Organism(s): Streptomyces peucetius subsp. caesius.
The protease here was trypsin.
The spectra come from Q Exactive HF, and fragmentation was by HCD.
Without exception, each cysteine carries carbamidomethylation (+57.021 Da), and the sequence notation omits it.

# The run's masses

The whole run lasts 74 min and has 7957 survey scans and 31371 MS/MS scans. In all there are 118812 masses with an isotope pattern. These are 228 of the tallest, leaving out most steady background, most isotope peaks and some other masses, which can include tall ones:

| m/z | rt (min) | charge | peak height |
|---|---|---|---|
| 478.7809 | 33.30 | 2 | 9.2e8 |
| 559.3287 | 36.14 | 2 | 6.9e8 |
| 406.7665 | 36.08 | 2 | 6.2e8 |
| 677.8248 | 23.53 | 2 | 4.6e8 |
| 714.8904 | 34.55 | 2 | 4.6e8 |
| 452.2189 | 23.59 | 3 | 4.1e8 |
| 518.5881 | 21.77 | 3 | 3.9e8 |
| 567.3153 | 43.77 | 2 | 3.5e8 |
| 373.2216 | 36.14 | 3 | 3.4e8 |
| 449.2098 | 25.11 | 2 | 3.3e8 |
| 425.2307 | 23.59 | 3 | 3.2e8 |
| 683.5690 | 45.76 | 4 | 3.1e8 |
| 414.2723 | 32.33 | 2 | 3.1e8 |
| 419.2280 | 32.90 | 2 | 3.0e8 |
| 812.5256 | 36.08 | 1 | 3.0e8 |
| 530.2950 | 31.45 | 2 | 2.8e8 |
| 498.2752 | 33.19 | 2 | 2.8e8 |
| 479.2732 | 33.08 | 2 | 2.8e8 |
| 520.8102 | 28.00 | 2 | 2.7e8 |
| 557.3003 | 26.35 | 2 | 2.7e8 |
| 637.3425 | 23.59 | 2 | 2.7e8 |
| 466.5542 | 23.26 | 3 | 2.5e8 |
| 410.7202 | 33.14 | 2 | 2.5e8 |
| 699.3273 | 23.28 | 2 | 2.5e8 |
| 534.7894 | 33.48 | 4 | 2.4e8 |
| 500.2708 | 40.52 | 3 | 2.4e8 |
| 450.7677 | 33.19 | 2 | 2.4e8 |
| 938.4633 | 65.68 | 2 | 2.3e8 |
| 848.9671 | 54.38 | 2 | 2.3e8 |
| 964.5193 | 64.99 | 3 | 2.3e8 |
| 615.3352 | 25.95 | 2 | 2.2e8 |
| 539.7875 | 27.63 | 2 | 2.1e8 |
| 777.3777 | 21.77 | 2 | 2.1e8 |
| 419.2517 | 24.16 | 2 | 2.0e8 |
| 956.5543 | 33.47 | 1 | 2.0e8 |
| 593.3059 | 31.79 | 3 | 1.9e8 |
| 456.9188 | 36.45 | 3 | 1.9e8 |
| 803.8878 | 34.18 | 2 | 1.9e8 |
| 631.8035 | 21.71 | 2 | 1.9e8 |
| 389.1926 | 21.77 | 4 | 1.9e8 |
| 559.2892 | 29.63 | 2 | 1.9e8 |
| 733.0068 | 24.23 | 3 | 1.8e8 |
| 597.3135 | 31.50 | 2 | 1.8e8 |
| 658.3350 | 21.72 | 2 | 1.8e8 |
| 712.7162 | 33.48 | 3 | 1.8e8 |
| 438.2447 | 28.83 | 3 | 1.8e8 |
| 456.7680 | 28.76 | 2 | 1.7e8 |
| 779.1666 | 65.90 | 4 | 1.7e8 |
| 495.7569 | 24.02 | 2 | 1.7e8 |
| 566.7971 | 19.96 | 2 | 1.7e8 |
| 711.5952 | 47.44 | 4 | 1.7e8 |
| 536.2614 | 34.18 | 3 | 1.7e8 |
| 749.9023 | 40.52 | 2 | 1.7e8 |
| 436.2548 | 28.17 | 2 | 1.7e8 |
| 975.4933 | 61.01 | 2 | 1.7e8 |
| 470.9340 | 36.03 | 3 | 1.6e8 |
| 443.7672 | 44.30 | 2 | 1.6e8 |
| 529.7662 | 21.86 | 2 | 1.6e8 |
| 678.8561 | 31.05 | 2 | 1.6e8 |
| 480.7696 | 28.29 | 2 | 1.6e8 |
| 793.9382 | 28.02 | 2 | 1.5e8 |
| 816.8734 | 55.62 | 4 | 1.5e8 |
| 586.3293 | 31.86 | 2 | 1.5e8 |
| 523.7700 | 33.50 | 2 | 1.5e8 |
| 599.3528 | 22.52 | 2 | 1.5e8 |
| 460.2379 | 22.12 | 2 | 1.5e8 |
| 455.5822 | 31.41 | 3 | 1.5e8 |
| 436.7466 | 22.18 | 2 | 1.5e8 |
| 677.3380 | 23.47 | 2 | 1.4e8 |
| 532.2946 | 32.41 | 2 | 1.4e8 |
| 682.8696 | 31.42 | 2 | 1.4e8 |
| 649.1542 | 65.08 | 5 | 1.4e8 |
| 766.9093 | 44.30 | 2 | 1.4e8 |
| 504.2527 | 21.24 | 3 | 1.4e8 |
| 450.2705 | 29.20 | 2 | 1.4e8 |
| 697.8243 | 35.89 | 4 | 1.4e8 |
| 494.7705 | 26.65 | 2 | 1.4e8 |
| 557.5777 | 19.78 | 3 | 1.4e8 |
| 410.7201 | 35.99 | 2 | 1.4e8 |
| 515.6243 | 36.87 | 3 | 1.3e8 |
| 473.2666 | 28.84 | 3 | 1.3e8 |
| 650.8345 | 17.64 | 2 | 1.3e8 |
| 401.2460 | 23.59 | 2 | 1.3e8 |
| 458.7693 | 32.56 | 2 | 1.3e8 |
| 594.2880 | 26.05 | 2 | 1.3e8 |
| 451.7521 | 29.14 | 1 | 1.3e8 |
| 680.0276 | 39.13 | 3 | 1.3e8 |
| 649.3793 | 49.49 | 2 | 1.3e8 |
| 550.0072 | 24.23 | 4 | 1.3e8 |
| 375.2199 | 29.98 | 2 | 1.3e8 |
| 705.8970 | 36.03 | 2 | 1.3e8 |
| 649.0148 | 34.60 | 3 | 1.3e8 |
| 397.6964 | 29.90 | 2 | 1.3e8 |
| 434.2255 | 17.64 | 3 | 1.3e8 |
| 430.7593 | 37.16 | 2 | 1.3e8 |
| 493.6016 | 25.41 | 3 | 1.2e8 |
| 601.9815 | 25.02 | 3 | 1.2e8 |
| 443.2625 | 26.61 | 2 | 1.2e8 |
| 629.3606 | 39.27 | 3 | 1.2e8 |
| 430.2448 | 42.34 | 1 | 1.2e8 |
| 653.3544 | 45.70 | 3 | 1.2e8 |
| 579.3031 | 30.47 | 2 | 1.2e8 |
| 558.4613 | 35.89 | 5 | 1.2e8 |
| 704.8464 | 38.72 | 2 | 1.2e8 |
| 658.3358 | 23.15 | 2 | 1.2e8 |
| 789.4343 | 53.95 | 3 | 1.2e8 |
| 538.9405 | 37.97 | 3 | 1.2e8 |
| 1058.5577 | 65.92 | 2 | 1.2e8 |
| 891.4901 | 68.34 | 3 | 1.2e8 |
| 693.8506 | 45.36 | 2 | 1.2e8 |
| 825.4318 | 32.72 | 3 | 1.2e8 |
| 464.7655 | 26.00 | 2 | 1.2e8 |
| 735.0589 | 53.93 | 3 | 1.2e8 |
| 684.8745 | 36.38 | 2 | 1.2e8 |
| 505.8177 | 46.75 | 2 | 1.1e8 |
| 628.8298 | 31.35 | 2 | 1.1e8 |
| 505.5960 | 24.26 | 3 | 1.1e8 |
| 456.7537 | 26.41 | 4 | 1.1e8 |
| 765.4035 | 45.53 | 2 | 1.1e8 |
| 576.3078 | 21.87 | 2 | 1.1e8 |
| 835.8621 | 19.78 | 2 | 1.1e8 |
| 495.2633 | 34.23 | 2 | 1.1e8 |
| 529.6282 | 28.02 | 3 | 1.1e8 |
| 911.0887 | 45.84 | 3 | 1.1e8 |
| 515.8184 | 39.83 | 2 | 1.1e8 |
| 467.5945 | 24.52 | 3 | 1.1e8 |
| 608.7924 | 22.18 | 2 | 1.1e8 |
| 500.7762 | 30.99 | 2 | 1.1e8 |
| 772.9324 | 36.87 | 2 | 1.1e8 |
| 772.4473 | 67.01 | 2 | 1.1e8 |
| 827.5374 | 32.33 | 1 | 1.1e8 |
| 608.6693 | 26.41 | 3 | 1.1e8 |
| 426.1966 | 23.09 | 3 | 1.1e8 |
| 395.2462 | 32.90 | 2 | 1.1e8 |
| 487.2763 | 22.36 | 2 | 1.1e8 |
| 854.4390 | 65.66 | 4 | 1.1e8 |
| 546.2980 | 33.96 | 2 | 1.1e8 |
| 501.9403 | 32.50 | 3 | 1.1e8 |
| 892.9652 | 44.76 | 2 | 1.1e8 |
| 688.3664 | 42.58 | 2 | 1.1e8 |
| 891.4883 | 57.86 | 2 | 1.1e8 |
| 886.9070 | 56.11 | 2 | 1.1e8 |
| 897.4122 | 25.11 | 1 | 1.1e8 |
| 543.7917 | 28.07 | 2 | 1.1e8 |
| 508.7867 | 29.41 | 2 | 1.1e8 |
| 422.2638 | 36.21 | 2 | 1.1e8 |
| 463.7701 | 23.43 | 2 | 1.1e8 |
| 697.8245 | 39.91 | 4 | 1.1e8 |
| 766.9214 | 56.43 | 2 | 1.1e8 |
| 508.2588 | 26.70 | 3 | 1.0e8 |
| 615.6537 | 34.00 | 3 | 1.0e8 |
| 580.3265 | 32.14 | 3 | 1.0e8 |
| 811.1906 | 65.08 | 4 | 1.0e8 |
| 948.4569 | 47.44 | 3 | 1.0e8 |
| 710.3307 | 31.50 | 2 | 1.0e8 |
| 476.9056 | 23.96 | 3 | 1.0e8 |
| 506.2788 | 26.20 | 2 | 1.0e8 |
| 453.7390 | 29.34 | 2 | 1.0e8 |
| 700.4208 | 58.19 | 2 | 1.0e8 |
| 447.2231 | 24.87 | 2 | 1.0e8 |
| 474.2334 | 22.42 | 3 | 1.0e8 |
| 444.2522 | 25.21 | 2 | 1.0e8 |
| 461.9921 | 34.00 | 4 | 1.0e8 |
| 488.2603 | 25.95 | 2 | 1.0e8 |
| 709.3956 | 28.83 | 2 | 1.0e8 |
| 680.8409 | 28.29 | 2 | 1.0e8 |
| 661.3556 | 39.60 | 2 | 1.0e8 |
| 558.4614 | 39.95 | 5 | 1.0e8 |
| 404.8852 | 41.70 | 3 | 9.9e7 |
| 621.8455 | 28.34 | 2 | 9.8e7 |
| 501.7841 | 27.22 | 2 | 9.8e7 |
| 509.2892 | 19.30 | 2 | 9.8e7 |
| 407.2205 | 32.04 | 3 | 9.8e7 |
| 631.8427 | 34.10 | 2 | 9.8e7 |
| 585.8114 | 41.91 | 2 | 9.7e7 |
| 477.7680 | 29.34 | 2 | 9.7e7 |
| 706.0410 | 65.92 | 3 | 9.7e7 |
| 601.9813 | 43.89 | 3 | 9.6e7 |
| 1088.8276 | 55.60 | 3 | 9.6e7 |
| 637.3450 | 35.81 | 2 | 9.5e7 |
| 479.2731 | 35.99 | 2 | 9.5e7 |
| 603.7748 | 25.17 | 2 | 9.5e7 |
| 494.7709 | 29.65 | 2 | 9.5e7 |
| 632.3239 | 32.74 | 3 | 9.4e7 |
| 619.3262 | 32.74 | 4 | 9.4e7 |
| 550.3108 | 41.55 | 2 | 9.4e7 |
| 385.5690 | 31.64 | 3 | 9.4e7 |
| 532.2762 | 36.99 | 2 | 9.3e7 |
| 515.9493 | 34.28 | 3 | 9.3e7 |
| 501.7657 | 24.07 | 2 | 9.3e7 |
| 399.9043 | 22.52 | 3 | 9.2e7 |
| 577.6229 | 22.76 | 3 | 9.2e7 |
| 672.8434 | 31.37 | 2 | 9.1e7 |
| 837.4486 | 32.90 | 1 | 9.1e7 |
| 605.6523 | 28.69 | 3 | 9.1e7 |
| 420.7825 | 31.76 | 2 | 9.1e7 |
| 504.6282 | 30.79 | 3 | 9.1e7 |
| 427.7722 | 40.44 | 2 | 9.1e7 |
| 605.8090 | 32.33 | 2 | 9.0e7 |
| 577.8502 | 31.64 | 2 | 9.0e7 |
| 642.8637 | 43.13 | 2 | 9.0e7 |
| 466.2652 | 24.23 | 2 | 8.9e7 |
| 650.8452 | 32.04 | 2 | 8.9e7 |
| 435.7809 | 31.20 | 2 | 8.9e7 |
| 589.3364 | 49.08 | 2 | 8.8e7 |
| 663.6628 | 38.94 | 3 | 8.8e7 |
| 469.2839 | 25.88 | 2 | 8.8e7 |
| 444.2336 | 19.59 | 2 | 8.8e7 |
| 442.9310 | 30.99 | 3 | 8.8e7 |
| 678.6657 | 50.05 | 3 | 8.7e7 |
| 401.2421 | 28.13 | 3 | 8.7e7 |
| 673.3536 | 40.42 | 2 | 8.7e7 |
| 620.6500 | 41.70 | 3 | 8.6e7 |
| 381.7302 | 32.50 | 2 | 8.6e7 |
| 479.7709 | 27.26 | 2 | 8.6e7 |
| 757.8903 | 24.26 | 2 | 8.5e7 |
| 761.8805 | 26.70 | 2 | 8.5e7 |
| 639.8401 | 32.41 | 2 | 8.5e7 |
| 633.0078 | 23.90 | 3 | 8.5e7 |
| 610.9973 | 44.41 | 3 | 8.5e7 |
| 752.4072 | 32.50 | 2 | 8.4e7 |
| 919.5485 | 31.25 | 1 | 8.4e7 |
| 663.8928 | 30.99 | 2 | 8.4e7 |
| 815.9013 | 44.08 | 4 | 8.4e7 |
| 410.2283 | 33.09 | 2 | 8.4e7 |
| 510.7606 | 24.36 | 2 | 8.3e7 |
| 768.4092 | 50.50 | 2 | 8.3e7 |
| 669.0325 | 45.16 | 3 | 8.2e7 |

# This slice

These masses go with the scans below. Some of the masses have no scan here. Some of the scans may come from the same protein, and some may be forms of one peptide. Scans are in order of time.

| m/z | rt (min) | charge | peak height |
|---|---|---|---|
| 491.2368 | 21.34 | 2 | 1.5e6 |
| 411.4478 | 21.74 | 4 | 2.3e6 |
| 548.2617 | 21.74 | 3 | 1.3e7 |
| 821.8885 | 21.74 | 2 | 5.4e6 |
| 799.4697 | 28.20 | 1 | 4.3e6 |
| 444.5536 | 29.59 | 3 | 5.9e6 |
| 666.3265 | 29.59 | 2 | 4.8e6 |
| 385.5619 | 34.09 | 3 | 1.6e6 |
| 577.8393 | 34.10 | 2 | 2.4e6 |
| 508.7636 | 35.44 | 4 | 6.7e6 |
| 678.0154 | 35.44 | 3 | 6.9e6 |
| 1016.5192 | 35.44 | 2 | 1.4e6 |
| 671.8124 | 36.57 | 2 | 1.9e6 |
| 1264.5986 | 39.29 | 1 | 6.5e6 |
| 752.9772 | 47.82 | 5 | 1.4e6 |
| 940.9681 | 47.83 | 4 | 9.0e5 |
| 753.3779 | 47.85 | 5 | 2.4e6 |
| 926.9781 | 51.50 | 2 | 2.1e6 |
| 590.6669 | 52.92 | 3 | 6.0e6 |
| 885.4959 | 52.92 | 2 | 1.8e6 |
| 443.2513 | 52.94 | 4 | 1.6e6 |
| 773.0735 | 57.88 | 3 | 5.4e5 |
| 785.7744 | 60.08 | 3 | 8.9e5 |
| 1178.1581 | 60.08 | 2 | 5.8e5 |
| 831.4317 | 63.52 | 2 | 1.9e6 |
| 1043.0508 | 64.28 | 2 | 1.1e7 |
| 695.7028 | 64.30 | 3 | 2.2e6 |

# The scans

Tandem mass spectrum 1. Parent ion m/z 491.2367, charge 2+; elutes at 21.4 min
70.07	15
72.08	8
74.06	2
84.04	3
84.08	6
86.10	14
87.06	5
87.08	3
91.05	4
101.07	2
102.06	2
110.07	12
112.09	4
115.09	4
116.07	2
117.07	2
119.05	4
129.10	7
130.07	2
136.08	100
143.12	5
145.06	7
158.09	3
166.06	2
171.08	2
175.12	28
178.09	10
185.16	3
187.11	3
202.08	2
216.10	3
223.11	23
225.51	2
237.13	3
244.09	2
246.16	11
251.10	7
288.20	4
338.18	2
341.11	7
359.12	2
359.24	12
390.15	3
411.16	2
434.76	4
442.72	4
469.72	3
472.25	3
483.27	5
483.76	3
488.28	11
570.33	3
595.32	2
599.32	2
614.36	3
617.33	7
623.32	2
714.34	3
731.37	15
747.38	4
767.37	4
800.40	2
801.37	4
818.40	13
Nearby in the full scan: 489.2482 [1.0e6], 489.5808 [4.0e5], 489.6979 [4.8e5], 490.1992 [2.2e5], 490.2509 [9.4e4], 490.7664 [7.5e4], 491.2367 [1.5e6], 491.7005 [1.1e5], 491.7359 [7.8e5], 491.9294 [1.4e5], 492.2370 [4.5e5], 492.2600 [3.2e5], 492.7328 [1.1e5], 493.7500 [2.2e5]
Suggested sequence: YSNEEALR
ID confidence: firm, 99%
From: SpoIIE family protein phosphatase (OGH68_27190, A0ABY6ICR1)
Peak labels:
84.04 imm. E-H2O
86.10 imm. L/I
87.06 imm. N
102.06 imm. E
112.09 imm. R-NH3
136.08 imm. Y
158.09 y1-NH3+
175.12 y1+
202.08 int SN
216.10 int NE-CO
223.11 a2+
244.09 int NE
251.10 b2+
288.20 y2+
359.24 y3+
488.28 y4+
599.32 y5-H2O+
617.33 y5+
714.34 y6-NH3+
731.37 y6+
801.37 y7-NH3+
818.40 y7+

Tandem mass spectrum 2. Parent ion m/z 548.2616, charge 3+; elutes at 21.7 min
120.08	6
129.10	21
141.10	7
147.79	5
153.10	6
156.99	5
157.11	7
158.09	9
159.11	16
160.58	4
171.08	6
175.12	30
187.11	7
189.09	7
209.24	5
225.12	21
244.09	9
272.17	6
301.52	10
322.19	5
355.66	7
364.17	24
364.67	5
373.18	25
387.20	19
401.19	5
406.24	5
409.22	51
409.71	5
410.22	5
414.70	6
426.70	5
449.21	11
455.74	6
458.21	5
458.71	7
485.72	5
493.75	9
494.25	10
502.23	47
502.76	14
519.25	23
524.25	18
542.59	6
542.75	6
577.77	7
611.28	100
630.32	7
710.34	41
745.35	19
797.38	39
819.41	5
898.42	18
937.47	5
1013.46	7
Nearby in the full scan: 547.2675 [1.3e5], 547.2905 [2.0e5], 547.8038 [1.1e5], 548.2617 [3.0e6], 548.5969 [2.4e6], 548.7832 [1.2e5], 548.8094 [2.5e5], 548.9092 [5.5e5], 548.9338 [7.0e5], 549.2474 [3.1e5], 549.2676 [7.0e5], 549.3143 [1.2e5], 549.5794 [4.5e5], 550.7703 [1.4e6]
Suggested sequence: RTEDKDTSVSDSFR
ID confidence: firm, 99%
Peak labels:
120.08 imm. F
157.11 y1-H2O+
158.09 y1-NH3+
159.11 int SV-CO
171.08 int TS-H2O
175.12 y1+
187.11 int SV
189.09 int TS
322.19 y2+
364.17 b6-H2O++
364.67 b6-NH3++
373.18 b6++
387.20 b3+
409.22 y3+
414.70 b7-H2O++
458.21 b8-H2O++
502.23 b4+
524.25 y4+
542.59 precursor-NH3+++
611.28 y5+
630.32 b5+
710.34 y6+
745.35 b6+
797.38 y7+
898.42 y8+
1013.46 y9+

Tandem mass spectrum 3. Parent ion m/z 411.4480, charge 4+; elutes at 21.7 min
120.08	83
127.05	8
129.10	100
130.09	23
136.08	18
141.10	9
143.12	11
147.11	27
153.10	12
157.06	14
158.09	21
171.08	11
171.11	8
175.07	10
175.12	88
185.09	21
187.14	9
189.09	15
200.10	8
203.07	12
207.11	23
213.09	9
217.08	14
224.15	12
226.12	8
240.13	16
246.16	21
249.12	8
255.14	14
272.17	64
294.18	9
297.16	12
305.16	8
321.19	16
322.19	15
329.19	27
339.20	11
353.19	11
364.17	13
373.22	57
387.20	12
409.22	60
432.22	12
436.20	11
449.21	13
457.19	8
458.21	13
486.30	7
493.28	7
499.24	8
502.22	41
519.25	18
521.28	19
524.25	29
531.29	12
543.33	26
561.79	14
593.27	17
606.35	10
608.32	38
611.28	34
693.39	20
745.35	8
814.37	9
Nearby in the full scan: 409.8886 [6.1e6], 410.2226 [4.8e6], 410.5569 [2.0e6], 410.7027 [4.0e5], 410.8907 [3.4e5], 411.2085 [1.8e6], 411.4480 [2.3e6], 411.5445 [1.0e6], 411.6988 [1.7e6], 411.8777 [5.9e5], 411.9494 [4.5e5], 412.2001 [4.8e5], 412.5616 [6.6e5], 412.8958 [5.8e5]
The same neutral mass as scan 2, in a different charge state and at about the same time. Shared peaks include scan 2's b3+, b4+, b6+, y1+, y2+, y3+, y4+ and y5+.
Suggested sequence: RTEDKDTSVSDSFR
ID confidence: firm, 99%
Peak labels:
120.08 imm. F
158.09 y1-NH3+
175.12 y1+
249.12 b6+++
305.16 y2-NH3+
322.19 y2+
364.17 b6-H2O++
387.20 b3+
409.22 y3+
458.21 b8-H2O++
502.22 b4+
524.25 y4+
593.27 y5-H2O+
611.28 y5+
745.35 b6+

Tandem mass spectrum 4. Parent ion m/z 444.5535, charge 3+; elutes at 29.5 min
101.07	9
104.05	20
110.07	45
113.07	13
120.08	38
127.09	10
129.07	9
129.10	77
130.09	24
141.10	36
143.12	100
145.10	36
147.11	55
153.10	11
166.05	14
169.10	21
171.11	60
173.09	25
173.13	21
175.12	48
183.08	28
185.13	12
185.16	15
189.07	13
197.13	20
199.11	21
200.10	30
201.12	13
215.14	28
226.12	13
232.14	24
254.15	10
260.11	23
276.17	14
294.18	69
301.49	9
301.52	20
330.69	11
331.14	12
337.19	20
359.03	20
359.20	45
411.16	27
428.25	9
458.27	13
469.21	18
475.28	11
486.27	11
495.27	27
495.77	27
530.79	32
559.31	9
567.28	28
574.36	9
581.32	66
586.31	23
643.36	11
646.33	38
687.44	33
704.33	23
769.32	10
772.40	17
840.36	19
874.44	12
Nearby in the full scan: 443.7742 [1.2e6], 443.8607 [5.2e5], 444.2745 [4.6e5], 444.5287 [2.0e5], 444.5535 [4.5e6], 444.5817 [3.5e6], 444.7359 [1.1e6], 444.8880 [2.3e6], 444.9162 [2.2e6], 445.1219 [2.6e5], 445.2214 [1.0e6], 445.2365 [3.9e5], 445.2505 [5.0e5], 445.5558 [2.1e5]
Suggested sequence: TPAGMAVHTGDFK
ID confidence: firm, 99%
Peak labels:
104.05 imm. M
110.07 imm. H
120.08 imm. F
129.10 y1-H2O+
130.09 y1-NH3+
147.11 y1+
171.11 a2+
199.11 b2+
226.12 int PAG
260.11 int AGM
276.17 y2-H2O+
294.18 y2+
331.14 int AGMA
411.16 int HTGD
567.28 y5+
704.33 y6+
874.44 y8+

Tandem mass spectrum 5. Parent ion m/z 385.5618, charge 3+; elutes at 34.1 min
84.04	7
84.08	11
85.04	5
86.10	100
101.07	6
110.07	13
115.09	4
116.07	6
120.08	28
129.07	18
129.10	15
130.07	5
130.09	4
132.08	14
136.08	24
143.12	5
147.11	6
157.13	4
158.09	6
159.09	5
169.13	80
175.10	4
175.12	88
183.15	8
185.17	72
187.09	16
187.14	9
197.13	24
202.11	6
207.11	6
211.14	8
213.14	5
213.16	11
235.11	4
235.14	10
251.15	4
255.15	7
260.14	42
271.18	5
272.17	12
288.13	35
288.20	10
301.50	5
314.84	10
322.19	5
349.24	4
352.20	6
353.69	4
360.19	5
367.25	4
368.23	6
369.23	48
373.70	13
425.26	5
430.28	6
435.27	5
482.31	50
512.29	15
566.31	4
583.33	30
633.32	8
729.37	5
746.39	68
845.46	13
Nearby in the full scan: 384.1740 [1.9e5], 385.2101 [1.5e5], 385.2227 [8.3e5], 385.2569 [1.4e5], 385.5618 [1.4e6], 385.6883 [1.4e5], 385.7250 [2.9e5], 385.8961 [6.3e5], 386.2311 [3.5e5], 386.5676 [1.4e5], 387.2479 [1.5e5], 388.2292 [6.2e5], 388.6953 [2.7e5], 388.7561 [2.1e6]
Suggested sequence: VIPVYASHLR
ID confidence: firm, 99%
From: SpoIIE family protein phosphatase (OGH68_27190, A0ABY6ICR1)
Peak labels:
86.10 imm. L/I
110.07 imm. H
136.08 imm. Y
158.09 y1-NH3+
169.13 int PV-CO
175.12 y1+
183.15 int IP-CO
185.17 a2+
197.13 int PV
207.11 int YA-CO
211.14 int IP
213.14 y3++
213.16 b2+
235.11 int YA
251.15 int HL
271.18 y2-NH3+
288.20 y2+
314.84 y8+++
360.19 int PVY
373.70 y6++
425.26 y3+
512.29 y4+
566.31 y5-NH3+
583.33 y5+
729.37 y6-NH3+
746.39 y6+
845.46 y7+

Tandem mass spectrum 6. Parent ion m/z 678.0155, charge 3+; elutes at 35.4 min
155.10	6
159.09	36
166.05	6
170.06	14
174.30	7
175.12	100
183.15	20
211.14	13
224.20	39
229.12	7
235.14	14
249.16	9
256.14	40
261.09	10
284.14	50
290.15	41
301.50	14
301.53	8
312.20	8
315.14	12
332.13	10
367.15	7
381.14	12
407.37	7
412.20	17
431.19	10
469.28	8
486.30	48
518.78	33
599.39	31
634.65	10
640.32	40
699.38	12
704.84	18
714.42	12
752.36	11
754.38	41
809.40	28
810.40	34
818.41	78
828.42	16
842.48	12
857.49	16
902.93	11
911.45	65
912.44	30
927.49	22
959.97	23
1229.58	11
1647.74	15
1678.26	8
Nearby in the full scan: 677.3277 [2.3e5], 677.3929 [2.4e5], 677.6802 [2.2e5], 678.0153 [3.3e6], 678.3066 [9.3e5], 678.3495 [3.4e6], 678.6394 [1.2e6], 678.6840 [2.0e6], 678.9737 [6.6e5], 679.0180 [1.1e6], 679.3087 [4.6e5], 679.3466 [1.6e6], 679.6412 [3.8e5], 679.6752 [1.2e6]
Suggested sequence: IPWQVEQDRKGYIEDR
ID confidence: firm, 99%
Peak labels:
159.09 imm. W
175.12 y1+
183.15 a2+
211.14 b2+
256.14 int PW-CO
284.14 int PW
290.15 y2+
315.14 int WQ
412.20 int PWQ
518.78 y8++
640.32 y10++
704.84 y11++
752.36 y6+
754.38 y12++
809.40 y13-H2O++
818.41 y13++
902.93 y14-NH3++
911.45 y14++
959.97 y15++

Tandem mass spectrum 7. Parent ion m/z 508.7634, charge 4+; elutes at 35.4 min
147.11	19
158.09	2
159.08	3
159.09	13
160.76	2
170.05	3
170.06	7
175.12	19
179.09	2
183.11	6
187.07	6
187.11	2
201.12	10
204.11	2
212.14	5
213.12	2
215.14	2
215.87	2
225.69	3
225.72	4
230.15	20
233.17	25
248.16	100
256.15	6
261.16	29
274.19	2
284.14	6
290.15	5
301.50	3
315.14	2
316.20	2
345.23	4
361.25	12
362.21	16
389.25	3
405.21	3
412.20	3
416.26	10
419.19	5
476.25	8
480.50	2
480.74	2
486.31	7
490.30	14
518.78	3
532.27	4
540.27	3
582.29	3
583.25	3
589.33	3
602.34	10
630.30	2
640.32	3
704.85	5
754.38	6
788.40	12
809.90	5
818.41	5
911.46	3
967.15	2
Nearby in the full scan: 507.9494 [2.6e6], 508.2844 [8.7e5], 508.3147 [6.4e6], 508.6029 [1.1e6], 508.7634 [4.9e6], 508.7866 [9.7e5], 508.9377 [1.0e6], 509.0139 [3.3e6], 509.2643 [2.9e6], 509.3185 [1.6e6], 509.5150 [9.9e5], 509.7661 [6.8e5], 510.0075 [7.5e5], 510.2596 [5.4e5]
Same neutral mass as scan 6, at another charge and at about the same time. Shared peaks include scan 6's y1+, y2+, y8++, y10++, y11++, y12++, y13++ and y14++.
Suggested sequence: IPWQVEQDRKGYIEDR
ID confidence: firm, 99%
Peak labels:
158.09 y1-NH3+
159.09 imm. W
175.12 y1+
290.15 y2+
419.19 y3+
480.50 y15++++
518.78 y8++
532.27 y4+
640.32 y10++
704.85 y11++
754.38 y12++
809.90 y13-NH3++
818.41 y13++
911.46 y14++

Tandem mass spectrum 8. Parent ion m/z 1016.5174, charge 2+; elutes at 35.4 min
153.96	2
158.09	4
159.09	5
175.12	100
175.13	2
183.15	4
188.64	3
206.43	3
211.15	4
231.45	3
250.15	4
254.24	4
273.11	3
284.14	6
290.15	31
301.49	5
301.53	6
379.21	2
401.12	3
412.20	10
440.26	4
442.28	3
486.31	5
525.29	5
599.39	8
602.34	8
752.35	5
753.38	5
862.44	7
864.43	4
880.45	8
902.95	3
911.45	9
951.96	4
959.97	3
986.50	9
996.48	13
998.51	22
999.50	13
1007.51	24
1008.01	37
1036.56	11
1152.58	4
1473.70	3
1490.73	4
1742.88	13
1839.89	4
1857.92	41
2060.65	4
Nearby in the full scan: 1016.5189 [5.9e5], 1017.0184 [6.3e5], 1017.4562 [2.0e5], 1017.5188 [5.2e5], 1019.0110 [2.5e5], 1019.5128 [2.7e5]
The same neutral mass as scan 7, at another charge and at about the same time. Recurring here: scan 7's y1+, y2+ and y14++.
Suggested sequence: IPWQVEQDRKGYIEDR
ID confidence: firm, 99%
Peak labels:
158.09 y1-NH3+
159.09 imm. W
175.12 y1+
183.15 a2+
211.15 b2+
273.11 y2-NH3+
284.14 int PW
290.15 y2+
379.21 b3-H2O+
412.20 int PWQ
525.29 b4+
752.35 y6+
753.38 b6+
862.44 y7-H2O+
864.43 b7-NH3+
880.45 y7+
911.45 y14++
959.97 y15++
996.48 b8+
1007.51 precursor-H2O++
1008.01 precursor-NH3++
1036.56 y8+
1152.58 b9+
1490.73 y12-NH3+
1742.88 b14+
1839.89 b15-H2O+
1857.92 b15+

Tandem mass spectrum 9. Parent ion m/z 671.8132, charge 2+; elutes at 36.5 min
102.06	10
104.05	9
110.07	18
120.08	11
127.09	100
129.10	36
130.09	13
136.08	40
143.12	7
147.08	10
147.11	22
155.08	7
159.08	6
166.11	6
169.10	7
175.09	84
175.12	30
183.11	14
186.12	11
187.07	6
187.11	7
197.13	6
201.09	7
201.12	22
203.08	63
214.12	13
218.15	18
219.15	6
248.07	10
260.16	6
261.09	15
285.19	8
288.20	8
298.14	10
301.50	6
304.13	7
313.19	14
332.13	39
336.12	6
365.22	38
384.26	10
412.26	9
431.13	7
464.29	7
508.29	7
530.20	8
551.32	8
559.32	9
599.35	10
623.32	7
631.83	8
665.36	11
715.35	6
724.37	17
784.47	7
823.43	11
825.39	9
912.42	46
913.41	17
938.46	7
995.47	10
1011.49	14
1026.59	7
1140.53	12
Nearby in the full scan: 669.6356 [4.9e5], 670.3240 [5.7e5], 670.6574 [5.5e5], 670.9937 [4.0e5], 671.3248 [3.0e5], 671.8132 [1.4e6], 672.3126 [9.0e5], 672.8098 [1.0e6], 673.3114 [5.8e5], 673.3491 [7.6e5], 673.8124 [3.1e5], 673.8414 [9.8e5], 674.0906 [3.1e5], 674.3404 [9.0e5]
Suggested sequence: AMEVSCNSVFAK
ID confidence: firm, 99%
From: Penicillin-binding transpeptidase domain-containing protein (OGH68_18770, A0ABY6I9C5)
Peak labels:
102.06 imm. E
104.05 imm. M
120.08 imm. F
129.10 y1-H2O+
130.09 y1-NH3+
147.11 y1+
169.10 int VS-H2O
175.09 a2+
187.11 int VS
201.12 y2-NH3+
203.08 b2+
218.15 y2+
248.07 int SC
261.09 int ME
304.13 a3+
332.13 b3+
365.22 y3+
464.29 y4+
551.32 y5+
665.36 y6+
825.39 y7+
912.42 y8+
1011.49 y9+
1140.53 y10+
Probable second peptide in the scan: EGYGDVTDAVYR (2+, m/z 672.81): y1+ 175.12, b2+ 187.07, y4+ 508.29, y5+ 623.32, y7+ 823.43, y8+ 938.46, y9+ 995.47

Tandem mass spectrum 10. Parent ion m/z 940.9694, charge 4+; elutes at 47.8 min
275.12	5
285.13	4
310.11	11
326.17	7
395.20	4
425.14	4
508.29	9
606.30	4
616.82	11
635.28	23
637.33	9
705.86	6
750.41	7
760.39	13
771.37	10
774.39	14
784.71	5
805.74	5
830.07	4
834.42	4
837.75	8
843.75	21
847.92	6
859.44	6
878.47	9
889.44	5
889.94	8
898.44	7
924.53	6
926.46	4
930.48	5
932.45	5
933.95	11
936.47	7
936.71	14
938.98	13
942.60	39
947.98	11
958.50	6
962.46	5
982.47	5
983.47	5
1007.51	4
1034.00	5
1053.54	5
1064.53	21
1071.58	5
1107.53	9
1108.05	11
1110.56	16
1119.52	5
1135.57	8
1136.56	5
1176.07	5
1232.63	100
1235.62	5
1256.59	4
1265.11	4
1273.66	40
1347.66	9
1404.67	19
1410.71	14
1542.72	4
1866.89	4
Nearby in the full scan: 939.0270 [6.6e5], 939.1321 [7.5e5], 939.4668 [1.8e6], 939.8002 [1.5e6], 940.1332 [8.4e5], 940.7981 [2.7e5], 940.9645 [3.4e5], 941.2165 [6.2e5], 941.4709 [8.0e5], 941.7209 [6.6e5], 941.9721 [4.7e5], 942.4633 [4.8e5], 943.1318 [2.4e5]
Suggested sequence: ASYRQPGVVLSDHHFTVPLDHGDPAGEQIELYGR
ID confidence: firm, 99%
Peak labels:
275.12 int HH
285.13 int HF
310.11 int DHG
326.17 int PLD
395.20 y3+
425.14 int DHGD
508.29 y4+
606.30 b5+
616.82 y11++
635.28 int PLDHGD
637.33 y5+
705.86 b13++
750.41 y6+
771.37 y14++
774.39 b14++
830.07 y22+++
843.75 b23+++
847.92 b15++
859.44 b8+
878.47 y7+
889.44 b16-H2O++
889.94 b16-NH3++
898.44 b16++
933.95 y17++
936.47 precursor-H2O++++
936.71 precursor-NH3++++
938.98 b17-H2O++
947.98 b17++
958.50 b9+
983.47 y18++
1007.51 y8+
1034.00 y19++
1064.53 y9+
1071.58 b10+
1107.53 y20++
1110.56 b20++
1135.57 y10+
1176.07 y21++
1232.63 y11+
1235.62 y22-H2O++
1256.59 b23-NH3++
1265.11 b23++
1273.66 b12+
1347.66 y12+
1404.67 y13+
1410.71 b13+
1866.89 y17+

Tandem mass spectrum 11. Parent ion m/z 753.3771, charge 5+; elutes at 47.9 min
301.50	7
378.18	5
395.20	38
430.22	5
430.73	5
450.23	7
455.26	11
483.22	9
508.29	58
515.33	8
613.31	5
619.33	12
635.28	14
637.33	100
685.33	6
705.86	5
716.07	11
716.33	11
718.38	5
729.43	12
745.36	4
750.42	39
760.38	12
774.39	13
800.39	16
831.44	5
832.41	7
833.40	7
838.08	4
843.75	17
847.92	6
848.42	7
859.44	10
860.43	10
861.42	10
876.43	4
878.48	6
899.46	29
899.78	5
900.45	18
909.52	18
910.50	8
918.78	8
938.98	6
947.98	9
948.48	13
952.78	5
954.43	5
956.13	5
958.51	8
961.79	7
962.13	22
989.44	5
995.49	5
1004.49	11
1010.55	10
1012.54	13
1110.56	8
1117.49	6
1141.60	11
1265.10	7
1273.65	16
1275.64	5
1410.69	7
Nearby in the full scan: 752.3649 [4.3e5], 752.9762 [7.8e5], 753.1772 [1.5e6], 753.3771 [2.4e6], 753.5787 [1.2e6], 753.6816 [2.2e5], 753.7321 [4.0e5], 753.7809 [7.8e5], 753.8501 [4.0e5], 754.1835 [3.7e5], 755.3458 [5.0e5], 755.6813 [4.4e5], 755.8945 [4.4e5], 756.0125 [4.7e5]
Suggested sequence: ASYRQPGVVLSDHHFTVPLDHGDPAGEQIELYGR with an M+2 precursor
ID confidence: firm, 98%
Peak labels:
378.18 y3-NH3+
395.20 y3+
430.22 b8++
430.73 y7-H2O++
483.22 int PAGEQ
508.29 y4+
619.33 y5-H2O+
635.28 int PLDHGD
637.33 y5+
685.33 b6-H2O+
705.86 b13++
750.42 y6+
760.38 b7+
774.39 b14++
831.44 a8+
843.75 b23+++
847.92 b15++
848.42 b15++ iso1
859.44 b8+
860.43 b8+ iso1
876.43 y16-H2O++
878.48 y7+
899.78 b25+++
918.78 b26+++
938.98 b17-H2O++
947.98 b17++
948.48 b17++ iso1
958.51 b9+
961.79 b27+++
1004.49 b28+++
1110.56 b20++
1141.60 b11-NH3+
1265.10 b23++
1273.65 b12+
1410.69 b13+

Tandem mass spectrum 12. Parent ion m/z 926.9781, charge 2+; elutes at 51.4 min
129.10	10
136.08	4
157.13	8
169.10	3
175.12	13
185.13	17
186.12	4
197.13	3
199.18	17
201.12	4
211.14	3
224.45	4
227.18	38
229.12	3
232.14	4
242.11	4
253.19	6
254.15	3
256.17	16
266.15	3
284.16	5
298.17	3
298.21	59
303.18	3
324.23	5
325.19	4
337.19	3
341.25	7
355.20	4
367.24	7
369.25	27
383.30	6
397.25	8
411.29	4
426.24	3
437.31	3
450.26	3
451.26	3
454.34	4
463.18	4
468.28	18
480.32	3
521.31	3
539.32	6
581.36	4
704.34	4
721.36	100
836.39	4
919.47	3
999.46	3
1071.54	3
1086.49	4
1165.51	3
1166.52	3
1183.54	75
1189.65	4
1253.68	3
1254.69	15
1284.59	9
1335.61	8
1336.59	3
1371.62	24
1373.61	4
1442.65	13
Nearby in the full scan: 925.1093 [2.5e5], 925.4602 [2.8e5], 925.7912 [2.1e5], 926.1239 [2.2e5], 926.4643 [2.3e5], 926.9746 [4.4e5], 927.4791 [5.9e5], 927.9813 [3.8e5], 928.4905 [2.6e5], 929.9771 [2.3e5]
Suggested sequence: ILALASTPSYDPSSFAGR
ID confidence: firm, 99%
From: Penicillin-binding transpeptidase domain-containing protein (OGH68_18770, A0ABY6I9C5)
Peak labels:
136.08 imm. Y
157.13 int LA-CO
175.12 y1+
185.13 int LA
199.18 a2+
227.18 b2+
232.14 y2+
256.17 int ALA
298.21 b3+
303.18 y3+
369.25 int LALA
383.30 a4+
411.29 b4+
463.18 int PSYD
721.36 y7+
836.39 y8+
999.46 y9+
1086.49 y10+
1166.52 y11-NH3+
1183.54 y11+
1284.59 y12+
1371.62 y13+
1442.65 y14+

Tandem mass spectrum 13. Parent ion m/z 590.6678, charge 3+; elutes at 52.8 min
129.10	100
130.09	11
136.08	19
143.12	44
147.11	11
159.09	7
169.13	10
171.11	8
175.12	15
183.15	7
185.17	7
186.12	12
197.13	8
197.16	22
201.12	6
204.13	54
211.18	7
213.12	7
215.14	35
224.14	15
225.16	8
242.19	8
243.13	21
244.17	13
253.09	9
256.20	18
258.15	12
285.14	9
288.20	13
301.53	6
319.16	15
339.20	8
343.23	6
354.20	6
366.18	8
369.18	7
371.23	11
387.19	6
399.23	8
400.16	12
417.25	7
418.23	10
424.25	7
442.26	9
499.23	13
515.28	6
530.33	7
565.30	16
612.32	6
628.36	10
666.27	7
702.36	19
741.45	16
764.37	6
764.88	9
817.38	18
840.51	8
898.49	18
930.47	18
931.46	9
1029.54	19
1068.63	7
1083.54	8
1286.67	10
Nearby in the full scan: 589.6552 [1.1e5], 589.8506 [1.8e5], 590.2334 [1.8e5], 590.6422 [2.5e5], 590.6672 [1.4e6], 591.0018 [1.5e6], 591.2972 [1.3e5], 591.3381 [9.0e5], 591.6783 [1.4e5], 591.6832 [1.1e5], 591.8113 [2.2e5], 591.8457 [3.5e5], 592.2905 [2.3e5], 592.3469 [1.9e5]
Suggested sequence: KIEISGIVIDHFVDGK
ID confidence: firm, 99%
Peak labels:
129.10 y1-H2O+
130.09 y1-NH3+
147.11 y1+
186.12 y2-H2O+
204.13 y2+
225.16 b2-NH3+
242.19 b2+
258.15 int ISG
319.16 y3+
343.23 a3+
354.20 b3-NH3+
366.18 int IDH
371.23 b3+
387.19 int EISG
400.16 int DHF
418.23 y4+
499.23 int DHFV
515.28 y9++
565.30 y5+
628.36 b6+
702.36 y6+
741.45 b7+
817.38 y7+
840.51 b8+
930.47 y8+
1029.54 y9+
1068.63 b10+
1286.67 y12+

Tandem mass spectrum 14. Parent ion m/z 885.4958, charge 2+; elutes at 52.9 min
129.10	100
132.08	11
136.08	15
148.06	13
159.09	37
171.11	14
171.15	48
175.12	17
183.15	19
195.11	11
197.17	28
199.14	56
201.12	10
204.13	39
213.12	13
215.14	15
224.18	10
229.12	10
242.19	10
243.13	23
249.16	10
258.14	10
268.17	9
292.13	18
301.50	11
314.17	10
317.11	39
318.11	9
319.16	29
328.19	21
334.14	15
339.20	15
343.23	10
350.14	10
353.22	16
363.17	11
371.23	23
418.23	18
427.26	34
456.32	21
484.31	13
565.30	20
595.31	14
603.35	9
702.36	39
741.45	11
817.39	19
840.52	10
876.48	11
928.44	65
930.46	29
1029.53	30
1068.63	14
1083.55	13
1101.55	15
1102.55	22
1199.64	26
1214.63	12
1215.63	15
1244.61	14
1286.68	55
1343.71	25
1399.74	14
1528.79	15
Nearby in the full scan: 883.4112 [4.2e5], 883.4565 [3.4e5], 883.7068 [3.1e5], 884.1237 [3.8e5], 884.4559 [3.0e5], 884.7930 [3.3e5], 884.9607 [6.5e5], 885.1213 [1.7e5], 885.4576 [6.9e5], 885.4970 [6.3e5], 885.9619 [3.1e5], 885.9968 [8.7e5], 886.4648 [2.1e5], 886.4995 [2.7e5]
The same neutral mass as scan 13, at another charge and at about the same time. Shared peaks include scan 13's y3+, y4+, y5+, y6+, y7+, y8+, y9+ and y12+.
Suggested sequence: KIEISGIVIDHFVDGK
ID confidence: firm, 99%
Peak labels:
129.10 y1-H2O+
204.13 y2+
224.18 b2-H2O+
242.19 b2+
258.14 int ISG
319.16 y3+
328.19 int VID
343.23 a3+
353.22 b3-H2O+
371.23 b3+
418.23 y4+
456.32 a4+
484.31 b4+
565.30 y5+
603.35 b11++
702.36 y6+
741.45 b7+
817.39 y7+
840.52 b8+
876.48 precursor-H2O++
930.46 y8+
1029.53 y9+
1068.63 b10+
1199.64 y11+
1286.68 y12+
1399.74 y13+
1528.79 y14+

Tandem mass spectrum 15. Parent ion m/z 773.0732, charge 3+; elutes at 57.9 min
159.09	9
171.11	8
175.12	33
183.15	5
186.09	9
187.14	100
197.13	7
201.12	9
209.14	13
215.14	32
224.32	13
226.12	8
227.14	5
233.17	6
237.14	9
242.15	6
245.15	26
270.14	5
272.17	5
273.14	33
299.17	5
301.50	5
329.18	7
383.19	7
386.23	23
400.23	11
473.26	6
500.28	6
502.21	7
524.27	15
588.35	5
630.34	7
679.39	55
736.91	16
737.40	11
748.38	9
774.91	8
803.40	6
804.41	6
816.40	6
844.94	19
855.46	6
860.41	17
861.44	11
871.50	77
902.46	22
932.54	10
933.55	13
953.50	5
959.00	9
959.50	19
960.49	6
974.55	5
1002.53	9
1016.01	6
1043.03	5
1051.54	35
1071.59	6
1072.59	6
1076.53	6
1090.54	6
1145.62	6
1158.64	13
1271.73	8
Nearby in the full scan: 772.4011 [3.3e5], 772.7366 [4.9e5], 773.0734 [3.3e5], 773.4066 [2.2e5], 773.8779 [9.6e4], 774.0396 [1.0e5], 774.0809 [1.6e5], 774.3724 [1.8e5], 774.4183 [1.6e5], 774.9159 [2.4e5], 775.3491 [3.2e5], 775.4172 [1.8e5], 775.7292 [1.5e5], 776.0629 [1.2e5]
Suggested sequence: TIADLDSEN[Deamidated]GRGLLLCAALASR
ID confidence: good, 90%
From: SpoIIE family protein phosphatase (OGH68_27190, A0ABY6ICR1)
Peak labels:
175.12 y1+
187.14 a2+
197.13 b2-H2O+
215.14 b2+
383.19 b4-H2O+
500.28 y5-NH3+
588.35 y6+
679.39 y13++
736.91 y14++
748.38 y7+
844.94 y16++
902.46 y17++
959.00 y18++
959.50 y18++ iso1
974.55 y9+
1043.03 y20-H2O++

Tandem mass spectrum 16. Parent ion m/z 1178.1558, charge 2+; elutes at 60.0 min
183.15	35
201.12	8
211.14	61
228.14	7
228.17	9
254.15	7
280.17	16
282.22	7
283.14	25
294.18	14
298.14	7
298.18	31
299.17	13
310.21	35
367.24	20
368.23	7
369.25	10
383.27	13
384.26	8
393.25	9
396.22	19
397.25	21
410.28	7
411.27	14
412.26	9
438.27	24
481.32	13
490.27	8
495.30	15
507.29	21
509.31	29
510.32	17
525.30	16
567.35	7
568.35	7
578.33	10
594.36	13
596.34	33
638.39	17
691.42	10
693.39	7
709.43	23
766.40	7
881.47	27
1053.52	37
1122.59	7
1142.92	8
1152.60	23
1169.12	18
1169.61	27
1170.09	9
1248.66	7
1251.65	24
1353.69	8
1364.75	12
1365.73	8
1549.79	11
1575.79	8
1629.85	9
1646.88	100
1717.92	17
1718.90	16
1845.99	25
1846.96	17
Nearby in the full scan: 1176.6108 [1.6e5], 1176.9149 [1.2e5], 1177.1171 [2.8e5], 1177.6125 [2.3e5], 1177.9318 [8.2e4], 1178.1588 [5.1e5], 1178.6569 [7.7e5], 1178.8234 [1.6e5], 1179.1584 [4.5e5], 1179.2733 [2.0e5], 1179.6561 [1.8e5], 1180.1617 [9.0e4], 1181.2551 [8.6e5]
Suggested sequence: ISPLVGAAPGQIVVGDSTSVNVFK
ID confidence: firm, 99%
Peak labels:
183.15 int PL-CO
201.12 b2+
211.14 int PL
228.14 int VGA
280.17 b3-H2O+
283.14 int PGQ
294.18 y2+
298.18 b3+
299.17 int GQI
310.21 int PLV
367.24 int PLVG
369.25 int IVVG
393.25 y3+
396.22 int PGQI
397.25 int SPLV
438.27 int PLVGA
490.27 y4-NH3+
495.30 int PGQIV
507.29 y4+
509.31 int PLVGAA
510.32 b5+
567.35 b6+
594.36 int PGQIVV
638.39 b7+
691.42 b8-H2O+
693.39 y6+
709.43 b8+
766.40 y15-H2O++
881.47 y8+
1053.52 y10+
1152.60 y11+
1251.65 y12+
1364.75 y13+
1629.85 y16-NH3+
1646.88 y16+
1717.92 y17+
1845.99 y19+

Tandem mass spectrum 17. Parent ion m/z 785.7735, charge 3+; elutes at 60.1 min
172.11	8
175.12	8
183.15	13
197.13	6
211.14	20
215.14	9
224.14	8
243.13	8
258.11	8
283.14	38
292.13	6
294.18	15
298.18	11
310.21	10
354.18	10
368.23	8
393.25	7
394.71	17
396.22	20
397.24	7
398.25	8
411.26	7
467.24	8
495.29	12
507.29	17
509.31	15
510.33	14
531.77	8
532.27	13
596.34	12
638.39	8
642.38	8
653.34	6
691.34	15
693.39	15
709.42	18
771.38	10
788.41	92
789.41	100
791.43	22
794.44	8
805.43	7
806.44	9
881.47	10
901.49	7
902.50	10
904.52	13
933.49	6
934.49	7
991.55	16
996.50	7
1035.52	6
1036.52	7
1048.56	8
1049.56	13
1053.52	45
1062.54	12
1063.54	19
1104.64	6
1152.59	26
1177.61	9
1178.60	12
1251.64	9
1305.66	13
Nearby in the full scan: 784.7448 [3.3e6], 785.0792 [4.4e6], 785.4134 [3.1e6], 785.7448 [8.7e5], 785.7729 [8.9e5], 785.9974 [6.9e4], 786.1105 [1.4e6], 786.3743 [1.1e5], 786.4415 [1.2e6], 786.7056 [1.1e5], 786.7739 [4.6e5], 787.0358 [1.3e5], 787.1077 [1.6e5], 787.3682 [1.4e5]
Same neutral mass as scan 16, in a different charge state and at about the same time. Recurring here: that scan's y2+, y3+, y4+, y6+, y8+, y10+, y11+ and y12+.
Suggested sequence: ISPLVGAAPGQIVVGDSTSVNVFK
ID confidence: firm, 99%
Peak labels:
197.13 y3++
283.14 int PGQ
294.18 y2+
298.18 b3+
310.21 int PLV
354.18 int APGQ
393.25 y3+
396.22 int PGQI
397.24 int SPLV
411.26 b4+
495.29 int PGQIV
507.29 y4+
509.31 int PLVGAA
510.33 b5+
638.39 b7+
693.39 y6+
709.42 b8+
794.44 y7+
881.47 y8+
991.55 b11+
996.50 y9+
1035.52 y10-H2O+
1053.52 y10+
1104.64 b12+
1152.59 y11+
1251.64 y12+
Probable second peptide in the scan: QRLPFYQEIEFLPPQQYR (3+, m/z 784.75): y1+ 175.12, b3+ 398.25, b5+ 642.38, y6+ 788.41, b6+ 805.43, y7+ 901.49, b7+ 933.49, b8+ 1062.54

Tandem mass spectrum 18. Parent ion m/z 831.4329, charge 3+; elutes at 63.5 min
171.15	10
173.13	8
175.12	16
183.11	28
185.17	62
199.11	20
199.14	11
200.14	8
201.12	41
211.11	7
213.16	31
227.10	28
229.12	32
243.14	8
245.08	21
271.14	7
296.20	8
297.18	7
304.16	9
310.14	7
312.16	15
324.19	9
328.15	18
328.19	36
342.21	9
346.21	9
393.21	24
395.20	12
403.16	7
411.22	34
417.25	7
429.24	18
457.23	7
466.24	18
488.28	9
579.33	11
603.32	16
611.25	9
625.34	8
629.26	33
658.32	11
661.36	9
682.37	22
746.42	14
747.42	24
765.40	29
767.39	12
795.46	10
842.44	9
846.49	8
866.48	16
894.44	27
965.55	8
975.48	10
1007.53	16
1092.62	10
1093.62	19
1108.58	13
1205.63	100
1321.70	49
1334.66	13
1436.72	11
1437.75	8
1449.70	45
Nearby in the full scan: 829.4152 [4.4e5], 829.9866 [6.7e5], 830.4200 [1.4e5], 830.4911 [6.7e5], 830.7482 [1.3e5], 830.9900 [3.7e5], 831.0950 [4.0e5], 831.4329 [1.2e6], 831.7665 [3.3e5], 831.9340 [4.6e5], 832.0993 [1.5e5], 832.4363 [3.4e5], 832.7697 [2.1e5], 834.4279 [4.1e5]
Suggested sequence: EVLSLPETWDPMGAVAIGHAAGAAK with an M+1 precursor
ID confidence: firm, 99%
Peak labels:
200.14 y2-H2O+
201.12 a2+
211.11 b2-H2O+
229.12 b2+
271.14 int AAGA
310.14 int PET-H2O
324.19 b3-H2O+
328.15 int PET
342.21 b3+
346.21 y4+
403.16 int TWD
411.22 b4-H2O+
417.25 y5+
429.24 b4+
488.28 y6+
625.34 y7+
629.26 int PETWD
661.36 y15++
682.37 y8+
795.46 y9+
866.48 y10+
965.55 y11+
975.48 y20++
1093.62 y13+
1321.70 y15+
1436.72 y16+

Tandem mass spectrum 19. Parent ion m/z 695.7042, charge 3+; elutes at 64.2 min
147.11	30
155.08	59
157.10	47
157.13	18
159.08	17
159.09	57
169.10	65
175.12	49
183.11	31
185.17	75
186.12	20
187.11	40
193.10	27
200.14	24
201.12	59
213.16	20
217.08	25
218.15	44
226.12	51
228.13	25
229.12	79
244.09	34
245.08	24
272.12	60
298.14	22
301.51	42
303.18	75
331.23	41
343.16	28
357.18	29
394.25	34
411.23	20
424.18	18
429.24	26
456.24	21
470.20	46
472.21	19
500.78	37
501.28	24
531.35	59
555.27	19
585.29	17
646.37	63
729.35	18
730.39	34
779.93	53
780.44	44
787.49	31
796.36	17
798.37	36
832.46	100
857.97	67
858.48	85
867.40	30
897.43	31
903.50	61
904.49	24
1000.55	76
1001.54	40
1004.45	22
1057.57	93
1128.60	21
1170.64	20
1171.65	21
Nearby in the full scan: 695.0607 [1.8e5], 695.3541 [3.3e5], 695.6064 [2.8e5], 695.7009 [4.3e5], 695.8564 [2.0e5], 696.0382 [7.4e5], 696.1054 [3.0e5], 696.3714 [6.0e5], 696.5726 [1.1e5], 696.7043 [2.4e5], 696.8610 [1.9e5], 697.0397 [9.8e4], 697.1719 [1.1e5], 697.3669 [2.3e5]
Suggested sequence: LDAGVESGSVIGPAWDSLLAK
ID confidence: firm, 99%
Peak labels:
147.11 y1+
159.09 imm. W
200.14 y2-H2O+
201.12 a2+
218.15 y2+
226.12 int GPA
228.13 int AGV
229.12 b2+
244.09 int DAG
331.23 y3+
343.16 int DAGV
357.18 b4+
429.24 int DSLL
456.24 b5+
470.20 int PAWD
500.78 y9++
531.35 y5+
585.29 b6+
646.37 y6+
798.37 b9-H2O+
832.46 y7+
897.43 b10-H2O+
903.50 y8+
1000.55 y9+
1057.57 y10+
1170.64 y11+
1171.65 y11+ iso1

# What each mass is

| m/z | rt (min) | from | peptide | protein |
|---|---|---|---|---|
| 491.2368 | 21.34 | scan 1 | YSNEEALR | SpoIIE family protein phosphatase (A0ABY6ICR1) |
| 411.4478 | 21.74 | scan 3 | RTEDKDTSVSDSFR | - |
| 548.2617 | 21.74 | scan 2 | RTEDKDTSVSDSFR | - |
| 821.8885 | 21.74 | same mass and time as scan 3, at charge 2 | RTEDKDTSVSDSFR | - |
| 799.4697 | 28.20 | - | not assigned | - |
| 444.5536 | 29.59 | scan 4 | TPAGMAVHTGDFK | - |
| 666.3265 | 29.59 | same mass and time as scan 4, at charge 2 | TPAGMAVHTGDFK | - |
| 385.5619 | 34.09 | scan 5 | VIPVYASHLR | SpoIIE family protein phosphatase (A0ABY6ICR1) |
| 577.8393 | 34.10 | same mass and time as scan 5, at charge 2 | VIPVYASHLR | SpoIIE family protein phosphatase (A0ABY6ICR1) |
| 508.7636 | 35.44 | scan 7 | IPWQVEQDRKGYIEDR | - |
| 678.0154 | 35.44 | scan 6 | IPWQVEQDRKGYIEDR | - |
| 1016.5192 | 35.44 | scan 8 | IPWQVEQDRKGYIEDR | - |
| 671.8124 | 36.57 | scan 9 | AMEVSCNSVFAK | Penicillin-binding transpeptidase domain-containing protein (A0ABY6I9C5) |
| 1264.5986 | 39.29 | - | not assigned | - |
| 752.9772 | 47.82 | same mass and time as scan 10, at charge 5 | ASYRQPGVVLSDHHFTVPLDHGDPAGEQIELYGR | - |
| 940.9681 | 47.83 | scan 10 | ASYRQPGVVLSDHHFTVPLDHGDPAGEQIELYGR | - |
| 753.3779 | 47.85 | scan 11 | ASYRQPGVVLSDHHFTVPLDHGDPAGEQIELYGR with an M+2 precursor | - |
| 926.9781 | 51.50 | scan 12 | ILALASTPSYDPSSFAGR | Penicillin-binding transpeptidase domain-containing protein (A0ABY6I9C5) |
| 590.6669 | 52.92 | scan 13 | KIEISGIVIDHFVDGK | - |
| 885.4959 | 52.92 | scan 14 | KIEISGIVIDHFVDGK | - |
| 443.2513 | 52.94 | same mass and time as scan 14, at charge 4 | KIEISGIVIDHFVDGK | - |
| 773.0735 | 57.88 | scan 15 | TIADLDSEN[Deamidated]GRGLLLCAALASR | SpoIIE family protein phosphatase (A0ABY6ICR1) |
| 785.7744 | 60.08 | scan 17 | ISPLVGAAPGQIVVGDSTSVNVFK | - |
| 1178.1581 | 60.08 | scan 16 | ISPLVGAAPGQIVVGDSTSVNVFK | - |
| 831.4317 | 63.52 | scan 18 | EVLSLPETWDPMGAVAIGHAAGAAK with an M+1 precursor | - |
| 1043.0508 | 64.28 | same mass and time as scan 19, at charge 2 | LDAGVESGSVIGPAWDSLLAK | - |
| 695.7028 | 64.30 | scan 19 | LDAGVESGSVIGPAWDSLLAK | - |

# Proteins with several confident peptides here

- Scans 1, 5 and 15: 3 peptides of SpoIIE family protein phosphatase (OGH68_27190, A0ABY6ICR1). These scans cover residues 104-125, 243-252 and 422-429 of its 884 residues.
- Scans 9 and 12: 2 peptides of Penicillin-binding transpeptidase domain-containing protein (OGH68_18770, A0ABY6I9C5). These scans cover residues 168-185 and 270-281 of its 486 residues.